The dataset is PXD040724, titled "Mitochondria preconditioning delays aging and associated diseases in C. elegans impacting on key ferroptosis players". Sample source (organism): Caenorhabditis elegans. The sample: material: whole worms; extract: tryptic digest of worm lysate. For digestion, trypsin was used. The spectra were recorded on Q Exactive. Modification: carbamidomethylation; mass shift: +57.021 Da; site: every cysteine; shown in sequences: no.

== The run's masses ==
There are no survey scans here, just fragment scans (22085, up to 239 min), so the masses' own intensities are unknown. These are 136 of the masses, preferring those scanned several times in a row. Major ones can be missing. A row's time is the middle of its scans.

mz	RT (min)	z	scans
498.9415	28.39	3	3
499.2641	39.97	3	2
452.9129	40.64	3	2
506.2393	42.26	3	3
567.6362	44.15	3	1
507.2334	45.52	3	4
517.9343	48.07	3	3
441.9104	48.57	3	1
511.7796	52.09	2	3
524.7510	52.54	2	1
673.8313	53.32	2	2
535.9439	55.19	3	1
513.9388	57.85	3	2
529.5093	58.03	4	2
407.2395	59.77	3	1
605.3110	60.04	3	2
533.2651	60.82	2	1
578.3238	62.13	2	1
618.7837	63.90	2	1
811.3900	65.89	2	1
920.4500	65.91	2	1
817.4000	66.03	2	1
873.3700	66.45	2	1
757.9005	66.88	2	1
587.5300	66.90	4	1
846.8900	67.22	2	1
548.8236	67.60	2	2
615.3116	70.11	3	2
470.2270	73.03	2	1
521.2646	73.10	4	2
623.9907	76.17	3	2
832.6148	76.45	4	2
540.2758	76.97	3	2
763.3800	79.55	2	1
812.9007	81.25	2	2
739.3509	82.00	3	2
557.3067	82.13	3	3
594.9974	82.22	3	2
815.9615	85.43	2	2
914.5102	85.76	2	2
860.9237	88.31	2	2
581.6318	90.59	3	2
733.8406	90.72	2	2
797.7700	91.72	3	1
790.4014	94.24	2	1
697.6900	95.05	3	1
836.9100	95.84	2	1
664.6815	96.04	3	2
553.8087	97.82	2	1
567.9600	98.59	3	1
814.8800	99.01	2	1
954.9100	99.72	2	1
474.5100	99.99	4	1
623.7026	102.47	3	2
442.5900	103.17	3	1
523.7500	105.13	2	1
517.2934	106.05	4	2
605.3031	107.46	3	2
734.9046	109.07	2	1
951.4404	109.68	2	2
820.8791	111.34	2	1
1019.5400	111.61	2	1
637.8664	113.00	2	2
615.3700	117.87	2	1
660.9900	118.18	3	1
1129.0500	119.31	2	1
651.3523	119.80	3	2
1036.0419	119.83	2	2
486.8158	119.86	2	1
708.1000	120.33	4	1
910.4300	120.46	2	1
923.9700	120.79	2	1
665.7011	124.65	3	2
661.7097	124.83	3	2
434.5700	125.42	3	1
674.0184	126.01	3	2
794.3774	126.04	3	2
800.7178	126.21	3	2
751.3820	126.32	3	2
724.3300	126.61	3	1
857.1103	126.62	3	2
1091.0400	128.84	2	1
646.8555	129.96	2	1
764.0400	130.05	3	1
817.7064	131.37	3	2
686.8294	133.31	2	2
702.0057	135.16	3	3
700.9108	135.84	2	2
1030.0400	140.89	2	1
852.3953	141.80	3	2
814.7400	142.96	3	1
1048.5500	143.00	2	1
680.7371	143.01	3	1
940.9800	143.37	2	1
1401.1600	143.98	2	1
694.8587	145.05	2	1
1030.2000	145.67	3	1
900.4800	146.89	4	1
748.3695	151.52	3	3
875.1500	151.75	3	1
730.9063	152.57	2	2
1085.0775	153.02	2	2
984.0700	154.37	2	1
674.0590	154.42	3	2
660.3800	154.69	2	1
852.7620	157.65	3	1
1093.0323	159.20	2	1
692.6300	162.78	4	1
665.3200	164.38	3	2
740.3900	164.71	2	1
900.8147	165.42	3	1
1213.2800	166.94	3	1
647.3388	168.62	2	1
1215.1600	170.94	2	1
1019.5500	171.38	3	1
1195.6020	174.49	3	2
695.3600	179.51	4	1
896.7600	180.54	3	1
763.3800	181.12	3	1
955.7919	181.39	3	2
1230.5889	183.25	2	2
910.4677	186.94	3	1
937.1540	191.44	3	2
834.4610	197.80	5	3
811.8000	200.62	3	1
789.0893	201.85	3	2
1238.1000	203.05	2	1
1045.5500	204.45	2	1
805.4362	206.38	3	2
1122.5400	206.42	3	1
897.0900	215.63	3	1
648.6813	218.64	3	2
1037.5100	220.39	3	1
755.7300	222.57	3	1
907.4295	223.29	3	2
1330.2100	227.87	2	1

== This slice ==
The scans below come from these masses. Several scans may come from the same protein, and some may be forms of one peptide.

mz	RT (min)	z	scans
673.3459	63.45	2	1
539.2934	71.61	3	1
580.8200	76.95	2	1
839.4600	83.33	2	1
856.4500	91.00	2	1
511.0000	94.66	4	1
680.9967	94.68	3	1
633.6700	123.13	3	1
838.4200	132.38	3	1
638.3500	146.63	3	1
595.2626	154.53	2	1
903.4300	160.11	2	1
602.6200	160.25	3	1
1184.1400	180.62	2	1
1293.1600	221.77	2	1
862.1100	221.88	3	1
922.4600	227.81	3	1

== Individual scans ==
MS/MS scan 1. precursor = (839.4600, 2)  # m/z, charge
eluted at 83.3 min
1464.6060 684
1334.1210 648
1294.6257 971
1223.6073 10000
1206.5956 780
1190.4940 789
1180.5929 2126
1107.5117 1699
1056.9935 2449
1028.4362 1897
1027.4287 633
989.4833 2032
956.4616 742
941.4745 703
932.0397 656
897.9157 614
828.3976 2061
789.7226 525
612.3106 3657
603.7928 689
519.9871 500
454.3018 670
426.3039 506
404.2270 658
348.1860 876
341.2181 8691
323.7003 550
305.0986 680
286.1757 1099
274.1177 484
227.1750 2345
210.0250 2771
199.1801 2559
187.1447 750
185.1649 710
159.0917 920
Top hit: IINLPANLANETTHR with an M+1 precursor
Posterior probability: 0.90
Close rivals: nothing close
Source protein: ABC transporter, class E (abce-1, Q9U2K8)
Annotation: 199.1801 (a2) | 227.1750 (b2) | 341.2181 (b3) | 426.3039 (a4) | 454.3018 (b4) | 603.7928 (y11-NH3++) | 612.3106 (y11++) | 828.3976 (y7) | 941.4745 (y8) | 1206.5956 (y11-NH3) | 1223.6073 (y11)

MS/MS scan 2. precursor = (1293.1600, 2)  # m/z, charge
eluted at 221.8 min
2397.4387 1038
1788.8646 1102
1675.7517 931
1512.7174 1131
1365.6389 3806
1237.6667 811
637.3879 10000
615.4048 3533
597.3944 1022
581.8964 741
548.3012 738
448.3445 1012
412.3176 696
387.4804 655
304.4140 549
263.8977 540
Top hit: VLGELGQVLYFPFELMDEESIR with an M+1 precursor
Posterior probability: 0.60
Close rivals: nothing close
Source protein: NADH dehydrogenase [ubiquinone] 1 alpha subcomplex subunit 9, mitochondrial (nduf-9, Q9N3H3), if the peptide is right
Annotation: 1365.6389 (y11) | 1512.7174 (y12) | 1675.7517 (y13) | 1788.8646 (y14)

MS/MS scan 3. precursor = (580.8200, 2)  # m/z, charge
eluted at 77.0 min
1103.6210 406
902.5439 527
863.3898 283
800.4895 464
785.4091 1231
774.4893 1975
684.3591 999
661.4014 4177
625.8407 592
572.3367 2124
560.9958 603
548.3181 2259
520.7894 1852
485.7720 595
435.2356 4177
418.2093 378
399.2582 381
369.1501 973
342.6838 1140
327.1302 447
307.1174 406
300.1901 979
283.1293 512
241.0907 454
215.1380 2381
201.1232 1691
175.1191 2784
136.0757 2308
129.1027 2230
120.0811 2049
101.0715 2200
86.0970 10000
Top hit: NGSQIIIPYR
Posterior probability: 0.90
Close rivals: nothing close
Source protein: NADH dehydrogenase [ubiquinone] 1 alpha subcomplex subunit 9, mitochondrial (nduf-9, Q9N3H3)
Annotation: 86.0970 (immonium L/I) | 101.0715 (immonium Q) | 136.0757 (immonium Y) | 175.1191 (y1) | 241.0907 (b3-H2O) | 369.1501 (b4-H2O) | 418.2093 (y3-NH3) | 435.2356 (y3) | 548.3181 (y4) | 661.4014 (y5) | 774.4893 (y6) | 902.5439 (y7)

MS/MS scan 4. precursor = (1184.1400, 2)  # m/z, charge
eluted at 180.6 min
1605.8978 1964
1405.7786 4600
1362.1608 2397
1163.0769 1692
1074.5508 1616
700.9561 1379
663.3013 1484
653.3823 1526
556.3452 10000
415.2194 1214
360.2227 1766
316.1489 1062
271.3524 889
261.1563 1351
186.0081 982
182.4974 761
Top hit: ASFSGNVVTVFGASGFLGLPVVNK
Posterior probability: 0.90
Close rivals: nothing close
Source protein: NADH dehydrogenase [ubiquinone] 1 alpha subcomplex subunit 9, mitochondrial (nduf-9, Q9N3H3)
Annotation: 261.1563 (y2) | 360.2227 (y3) | 556.3452 (y5) | 663.3013 (b7) | 1405.7786 (y14) | 1605.8978 (y16)

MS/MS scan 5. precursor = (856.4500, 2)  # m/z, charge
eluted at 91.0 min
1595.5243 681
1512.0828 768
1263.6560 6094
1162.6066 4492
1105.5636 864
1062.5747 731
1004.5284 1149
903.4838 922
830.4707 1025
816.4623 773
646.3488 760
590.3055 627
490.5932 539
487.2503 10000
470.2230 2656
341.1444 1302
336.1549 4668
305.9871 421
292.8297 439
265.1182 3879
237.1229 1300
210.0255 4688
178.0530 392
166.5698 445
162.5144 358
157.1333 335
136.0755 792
Top hit: TYAITGTTSGIGIETAR
Posterior probability: 0.99
Close rivals: nothing close
Source protein: DeHydrogenases, Short chain (CELE_F32A5.8, Q95QH4)
Annotation: 136.0755 (immonium Y) | 237.1229 (a2) | 265.1182 (b2) | 336.1549 (b3) | 646.3488 (y6) | 816.4623 (y8) | 903.4838 (y9) | 1004.5284 (y10) | 1105.5636 (y11) | 1162.6066 (y12) | 1263.6560 (y13)

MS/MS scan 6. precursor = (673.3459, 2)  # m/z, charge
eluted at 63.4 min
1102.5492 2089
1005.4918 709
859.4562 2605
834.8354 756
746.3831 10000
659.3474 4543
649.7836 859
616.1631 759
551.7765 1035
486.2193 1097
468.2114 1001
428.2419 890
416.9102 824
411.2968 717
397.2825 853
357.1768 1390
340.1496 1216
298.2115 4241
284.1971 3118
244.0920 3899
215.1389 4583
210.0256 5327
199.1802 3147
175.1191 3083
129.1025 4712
Top hit: EIDQLSGGELQR with an M+1 precursor
Posterior probability: 0.90
Close rivals: nothing close
Source protein: ABC transporter, class E (abce-1, Q9U2K8)
Annotation: 175.1191 (y1) | 215.1389 (a2) | 244.0920 (internal-DQ) | 340.1496 (b3-H2O) | 357.1768 (internal-IDQ) | 468.2114 (b4-H2O) | 486.2193 (b4) | 551.7765 (y10++) | 659.3474 (y6) | 746.3831 (y7) | 859.4562 (y8) | 1102.5492 (y10)

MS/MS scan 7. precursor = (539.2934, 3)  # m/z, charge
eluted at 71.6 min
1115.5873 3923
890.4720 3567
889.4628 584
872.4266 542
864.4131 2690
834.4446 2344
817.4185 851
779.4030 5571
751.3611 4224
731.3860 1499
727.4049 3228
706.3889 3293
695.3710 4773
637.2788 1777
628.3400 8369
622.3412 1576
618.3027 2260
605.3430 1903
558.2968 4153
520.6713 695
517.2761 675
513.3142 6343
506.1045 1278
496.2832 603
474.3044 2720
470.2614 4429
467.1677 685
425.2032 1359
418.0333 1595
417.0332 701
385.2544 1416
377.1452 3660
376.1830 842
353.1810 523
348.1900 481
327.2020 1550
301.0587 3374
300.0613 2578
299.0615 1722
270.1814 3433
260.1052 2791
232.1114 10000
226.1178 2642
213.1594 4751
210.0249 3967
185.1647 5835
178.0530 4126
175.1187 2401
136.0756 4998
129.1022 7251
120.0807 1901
Top hit: CVIKPQYVDQIPR
Posterior probability: 0.99
Close rivals: nothing close
Source protein: ABC transporter, class E (abce-1, Q9U2K8)
Annotation: 136.0756 (immonium Y) | 175.1187 (y1) | 232.1114 (a2) | 260.1052 (b2) | 385.2544 (y3) | 496.2832 (y4-NH3) | 513.3142 (y4) | 517.2761 (internal-KPQY) | 558.2968 (y9++) | 622.3412 (y10++) | 628.3400 (y5) | 727.4049 (y6) | 872.4266 (b7-NH3) | 889.4628 (b7) | 890.4720 (y7) | 1115.5873 (y9)

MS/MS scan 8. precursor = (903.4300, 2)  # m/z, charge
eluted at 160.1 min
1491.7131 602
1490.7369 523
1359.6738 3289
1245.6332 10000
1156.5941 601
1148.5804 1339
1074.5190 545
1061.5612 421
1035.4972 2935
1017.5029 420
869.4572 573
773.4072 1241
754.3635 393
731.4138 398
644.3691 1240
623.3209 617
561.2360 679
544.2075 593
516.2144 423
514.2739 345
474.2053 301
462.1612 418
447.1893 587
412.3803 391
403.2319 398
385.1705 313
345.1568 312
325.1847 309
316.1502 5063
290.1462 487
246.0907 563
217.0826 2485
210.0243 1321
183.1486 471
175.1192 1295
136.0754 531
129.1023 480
Top hit: TDVMNPLMMEQLLDR
Posterior probability: 0.99
Close rivals: nothing close
Source protein: ABC transporter, class E (abce-1, Q9U2K8)
Annotation: 175.1192 (y1) | 217.0826 (b2) | 246.0907 (internal-MN) | 290.1462 (y2) | 316.1502 (b3) | 325.1847 (internal-NPL) | 345.1568 (internal-VMN) | 403.2319 (y3) | 447.1893 (b4) | 544.2075 (b5-NH3) | 561.2360 (b5) | 623.3209 (y10++) | 644.3691 (y5) | 773.4072 (y6) | 1035.4972 (y8) | 1148.5804 (y9) | 1245.6332 (y10) | 1359.6738 (y11) | 1490.7369 (y12)

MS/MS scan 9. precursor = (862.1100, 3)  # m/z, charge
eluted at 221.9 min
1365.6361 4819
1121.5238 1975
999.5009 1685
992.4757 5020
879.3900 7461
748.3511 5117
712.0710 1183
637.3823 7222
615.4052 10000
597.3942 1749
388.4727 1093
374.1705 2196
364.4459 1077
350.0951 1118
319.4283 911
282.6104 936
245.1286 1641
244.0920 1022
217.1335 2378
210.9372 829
Top hit: VLGELGQVLYFPFELMDEESIR
Posterior probability: 0.60
Close rivals: nothing close
Source protein: NADH dehydrogenase [ubiquinone] 1 alpha subcomplex subunit 9, mitochondrial (nduf-9, Q9N3H3), if the peptide is right
Annotation: 217.1335 (internal-FP-CO) | 245.1286 (internal-FP) | 374.1705 (internal-PFE) | 748.3511 (y6) | 879.3900 (y7) | 992.4757 (y8) | 999.5009 (y16-H2O++) | 1121.5238 (y9) | 1365.6361 (y11)

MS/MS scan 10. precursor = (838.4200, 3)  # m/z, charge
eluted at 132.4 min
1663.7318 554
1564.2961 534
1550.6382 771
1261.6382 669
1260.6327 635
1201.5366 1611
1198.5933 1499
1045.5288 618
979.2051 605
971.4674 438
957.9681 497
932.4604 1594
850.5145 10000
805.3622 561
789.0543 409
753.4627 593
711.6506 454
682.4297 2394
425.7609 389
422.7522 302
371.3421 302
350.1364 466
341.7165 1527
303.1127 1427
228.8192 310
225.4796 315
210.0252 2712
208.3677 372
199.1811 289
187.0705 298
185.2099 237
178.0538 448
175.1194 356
Top hit: SFNRYFEEQYGELPAPSLPLR
Posterior probability: 0.90
Close rivals: nothing close
Source protein: NADH dehydrogenase [ubiquinone] 1 alpha subcomplex subunit 9, mitochondrial (nduf-9, Q9N3H3)
Annotation: 175.1194 (y1) | 187.0705 (internal-GE) | 341.7165 (y6++) | 350.1364 (internal-YGE) | 425.7609 (y8++) | 682.4297 (y6) | 753.4627 (y7) | 850.5145 (y8) | 1201.5366 (b9) | 1663.7318 (b13)

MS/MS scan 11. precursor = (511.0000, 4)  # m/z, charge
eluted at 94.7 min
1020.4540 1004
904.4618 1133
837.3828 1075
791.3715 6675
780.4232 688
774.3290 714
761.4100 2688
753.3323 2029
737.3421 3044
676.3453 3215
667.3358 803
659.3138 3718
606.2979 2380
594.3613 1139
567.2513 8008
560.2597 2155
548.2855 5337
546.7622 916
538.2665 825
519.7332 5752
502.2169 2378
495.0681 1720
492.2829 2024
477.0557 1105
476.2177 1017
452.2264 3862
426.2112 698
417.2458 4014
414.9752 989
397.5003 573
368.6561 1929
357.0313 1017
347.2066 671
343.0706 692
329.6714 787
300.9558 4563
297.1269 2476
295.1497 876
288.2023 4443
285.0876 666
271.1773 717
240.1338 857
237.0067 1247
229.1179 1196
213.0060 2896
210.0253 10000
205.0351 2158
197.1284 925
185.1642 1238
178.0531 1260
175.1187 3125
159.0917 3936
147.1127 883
Top hit: KHDNDNLNSVIDQMELR
Posterior probability: 0.99
Close rivals: nothing close
Source protein: ABC transporter, class E (abce-1, Q9U2K8)
Annotation: 175.1187 (y1) | 271.1773 (y2-NH3) | 288.2023 (y2) | 329.6714 (y5-H2O++) | 417.2458 (y3) | 476.2177 (b8++) | 519.7332 (b9++) | 548.2855 (y4) | 560.2597 (b10-H2O++) | 659.3138 (y5-NH3) | 676.3453 (y5) | 791.3715 (y6) | 837.3828 (b7) | 904.4618 (y7) | 1020.4540 (b9-H2O)

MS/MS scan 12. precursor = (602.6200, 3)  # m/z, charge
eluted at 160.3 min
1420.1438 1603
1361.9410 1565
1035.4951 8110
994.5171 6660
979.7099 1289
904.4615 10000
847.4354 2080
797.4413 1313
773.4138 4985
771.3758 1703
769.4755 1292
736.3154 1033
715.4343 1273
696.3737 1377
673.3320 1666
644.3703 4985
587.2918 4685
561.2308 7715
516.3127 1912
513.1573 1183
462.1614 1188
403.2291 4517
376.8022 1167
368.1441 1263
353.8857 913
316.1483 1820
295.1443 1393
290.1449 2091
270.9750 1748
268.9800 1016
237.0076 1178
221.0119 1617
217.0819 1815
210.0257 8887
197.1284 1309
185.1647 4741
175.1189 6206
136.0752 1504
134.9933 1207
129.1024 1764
Same neutral mass as scan 8, in a different charge state and at about the same time. Recurring here: scan 8's b3, b5, y1, y2, y3, y5, y6 and y8.
Top hit: TDVMNPLMMEQLLDR
Posterior probability: 0.90
Close rivals: nothing close
Source protein: ABC transporter, class E (abce-1, Q9U2K8)
Annotation: 175.1189 (y1) | 217.0819 (b2) | 290.1449 (y2) | 316.1483 (b3) | 403.2291 (y3) | 516.3127 (y4) | 561.2308 (b5) | 644.3703 (y5) | 771.3758 (b7) | 773.4138 (y6) | 904.4615 (y7) | 1035.4951 (y8)

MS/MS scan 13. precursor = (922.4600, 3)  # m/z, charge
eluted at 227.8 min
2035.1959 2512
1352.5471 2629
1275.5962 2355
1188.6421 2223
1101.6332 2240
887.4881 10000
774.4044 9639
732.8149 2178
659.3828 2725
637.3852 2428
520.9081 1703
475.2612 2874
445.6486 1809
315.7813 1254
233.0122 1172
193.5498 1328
Top hit: FGGNIEDEETMQLLSTLIDAIATQR
Posterior probability: 0.90
Close rivals: nothing close
Source protein: Piwi-like protein ergo-1 (ergo-1, O61931)
Annotation: 475.2612 (y4) | 659.3828 (y6) | 774.4044 (y7) | 887.4881 (y8) | 1101.6332 (y10) | 1188.6421 (y11)

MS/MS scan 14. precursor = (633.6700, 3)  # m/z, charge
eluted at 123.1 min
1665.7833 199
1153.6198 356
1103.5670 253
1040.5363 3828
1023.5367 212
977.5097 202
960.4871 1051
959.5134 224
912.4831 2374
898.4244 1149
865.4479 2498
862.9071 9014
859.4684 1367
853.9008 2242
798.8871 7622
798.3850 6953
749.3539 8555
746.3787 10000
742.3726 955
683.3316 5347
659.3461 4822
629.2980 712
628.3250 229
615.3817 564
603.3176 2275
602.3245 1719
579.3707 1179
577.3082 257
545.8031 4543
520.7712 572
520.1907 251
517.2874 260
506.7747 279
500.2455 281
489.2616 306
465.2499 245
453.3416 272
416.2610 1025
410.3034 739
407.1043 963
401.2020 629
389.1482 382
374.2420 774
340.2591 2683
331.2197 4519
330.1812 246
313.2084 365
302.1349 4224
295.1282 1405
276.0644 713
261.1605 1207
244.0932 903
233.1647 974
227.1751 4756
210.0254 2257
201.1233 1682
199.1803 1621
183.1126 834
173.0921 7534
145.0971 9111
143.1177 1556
Top hit: GLLDREIDQLSGGELQR
Posterior probability: 0.90
Close rivals: nothing close
Source protein: ABC transporter, class E (abce-1, Q9U2K8)
Annotation: 143.1177 (a2) | 244.0932 (internal-GGE) | 416.2610 (y3) | 520.7712 (b9++) | 577.3082 (b10++) | 602.3245 (y5) | 659.3461 (y6) | 742.3726 (b14++) | 746.3787 (y7) | 859.4684 (y8) | 912.4831 (b8) | 1040.5363 (b9) | 1153.6198 (b10)
Further peaks fit a co-eluting peptide: TAEVMCDILAFEADRR (3+), giving 173.0921 (b2) | 302.1349 (b3) | 331.2197 (y2) | 401.2020 (b4) | 517.2874 (y4) | 977.5097 (y8)

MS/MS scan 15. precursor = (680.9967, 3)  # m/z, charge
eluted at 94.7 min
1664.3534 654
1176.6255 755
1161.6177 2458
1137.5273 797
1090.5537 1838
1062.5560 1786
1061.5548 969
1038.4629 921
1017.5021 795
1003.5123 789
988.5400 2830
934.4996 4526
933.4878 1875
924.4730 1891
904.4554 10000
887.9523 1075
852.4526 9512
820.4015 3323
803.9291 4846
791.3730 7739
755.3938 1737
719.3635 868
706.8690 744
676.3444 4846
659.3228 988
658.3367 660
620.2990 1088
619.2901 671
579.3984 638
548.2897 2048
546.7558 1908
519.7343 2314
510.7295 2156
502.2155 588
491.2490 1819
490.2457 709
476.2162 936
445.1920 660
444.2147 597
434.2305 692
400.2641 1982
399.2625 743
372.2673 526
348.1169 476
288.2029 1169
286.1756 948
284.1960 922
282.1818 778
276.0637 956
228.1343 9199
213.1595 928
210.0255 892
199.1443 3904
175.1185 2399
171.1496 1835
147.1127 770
The same neutral mass as scan 11, in a different charge state and at about the same time. Shared peaks include that scan's b8++, b9++, y1, y2, y4, y5, y6 and y7.
Top hit: KHDNDNLNSVIDQMELR
Posterior probability: 0.99
Close rivals: nothing close
Source protein: ABC transporter, class E (abce-1, Q9U2K8)
Annotation: 175.1185 (y1) | 288.2029 (y2) | 444.2147 (y7-NH3++) | 476.2162 (b8++) | 510.7295 (b9-H2O++) | 519.7343 (b9++) | 548.2897 (y4) | 658.3367 (y5-H2O) | 659.3228 (y5-NH3) | 676.3444 (y5) | 791.3730 (y6) | 904.4554 (y7) | 1003.5123 (y8) | 1038.4629 (b9) | 1090.5537 (y9) | 1137.5273 (b10)

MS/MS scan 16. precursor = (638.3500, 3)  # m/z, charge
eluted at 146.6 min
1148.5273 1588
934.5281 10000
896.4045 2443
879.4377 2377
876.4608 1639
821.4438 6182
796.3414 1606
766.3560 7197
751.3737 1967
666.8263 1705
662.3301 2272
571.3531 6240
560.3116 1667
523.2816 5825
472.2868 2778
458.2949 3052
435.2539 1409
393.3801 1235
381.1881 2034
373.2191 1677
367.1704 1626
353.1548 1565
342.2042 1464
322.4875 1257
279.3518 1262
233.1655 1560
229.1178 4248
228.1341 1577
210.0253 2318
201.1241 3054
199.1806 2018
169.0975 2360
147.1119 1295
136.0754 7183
Top hit: HSAMPLELVSYIVVPTR with an M+1 precursor
Posterior probability: 0.90
Close rivals: nothing close
Source protein: Piwi-like protein ergo-1 (ergo-1, O61931)
Annotation: 136.0754 (immonium Y) | 228.1341 (y4-NH3++) | 342.2042 (internal-ELV) | 373.2191 (y3) | 472.2868 (y4) | 571.3531 (y5) | 766.3560 (b7) | 879.4377 (b8) | 934.5281 (y8)

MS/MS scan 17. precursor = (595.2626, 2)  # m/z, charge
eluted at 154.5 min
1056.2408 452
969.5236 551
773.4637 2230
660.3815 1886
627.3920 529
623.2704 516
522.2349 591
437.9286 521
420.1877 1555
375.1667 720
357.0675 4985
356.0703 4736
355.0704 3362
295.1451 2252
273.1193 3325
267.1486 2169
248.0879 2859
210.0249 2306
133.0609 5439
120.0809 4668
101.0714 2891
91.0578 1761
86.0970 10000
Top hit: SGQFFFLDDN
Posterior probability: 0.99
Close rivals: nothing close
Source protein: ABC transporter, class E (abce-1, Q9U2K8)
Annotation: 86.0970 (immonium L/I) | 101.0714 (immonium Q) | 120.0809 (immonium F) | 133.0609 (y1) | 248.0879 (y2) | 267.1486 (internal-FF-CO) | 273.1193 (b3) | 295.1451 (internal-FF) | 420.1877 (b4) | 623.2704 (y5)

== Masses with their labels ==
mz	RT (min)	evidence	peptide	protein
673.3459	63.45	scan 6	EIDQLSGGELQR with an M+1 precursor	abce-1
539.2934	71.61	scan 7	CVIKPQYVDQIPR	abce-1
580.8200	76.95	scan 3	NGSQIIIPYR	nduf-9
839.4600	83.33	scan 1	IINLPANLANETTHR with an M+1 precursor	abce-1
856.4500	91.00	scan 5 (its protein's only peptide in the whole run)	TYAITGTTSGIGIETAR	DeHydrogenases, Short chain (Q95QH4) (rests on one peptide)
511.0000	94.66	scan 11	KHDNDNLNSVIDQMELR	abce-1
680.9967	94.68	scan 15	KHDNDNLNSVIDQMELR	abce-1
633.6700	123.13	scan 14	GLLDREIDQLSGGELQR	abce-1
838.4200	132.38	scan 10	SFNRYFEEQYGELPAPSLPLR	nduf-9
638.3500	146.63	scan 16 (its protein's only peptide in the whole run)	HSAMPLELVSYIVVPTR with an M+1 precursor	ergo-1 (rests on one peptide)
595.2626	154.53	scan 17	SGQFFFLDDN	abce-1
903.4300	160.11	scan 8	TDVMNPLMMEQLLDR	abce-1
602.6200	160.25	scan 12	TDVMNPLMMEQLLDR	abce-1
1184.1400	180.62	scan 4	ASFSGNVVTVFGASGFLGLPVVNK	nduf-9
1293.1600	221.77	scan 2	VLGELGQVLYFPFELMDEESIR with an M+1 precursor (uncertain)	nduf-9, if the peptide is right
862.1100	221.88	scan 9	VLGELGQVLYFPFELMDEESIR (uncertain)	nduf-9, if the peptide is right
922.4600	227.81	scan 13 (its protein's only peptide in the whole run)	FGGNIEDEETMQLLSTLIDAIATQR	ergo-1 (rests on one peptide)

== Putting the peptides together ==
- Scans 1, 6, 7, 8, 11, 12, 14, 15 and 17: 7 peptides of ABC transporter, class E (abce-1, Q9U2K8). These scans cover residues 83-97, 177-189, 202-235, 453-467 and 601-610 of its 610 residues.
- Scans 3, 4 and 10: 3 peptides of NADH dehydrogenase [ubiquinone] 1 alpha subcomplex subunit 9, mitochondrial (nduf-9, Q9N3H3). These scans cover residues 55-78, 82-91 and 384-404 of its 431 residues. Scans 2 and 9 may belong here too.
- Scans 13 and 16: 2 peptides of Piwi-like protein ergo-1 (ergo-1, O61931). These scans cover residues 286-310 and 522-538 of its 1121 residues.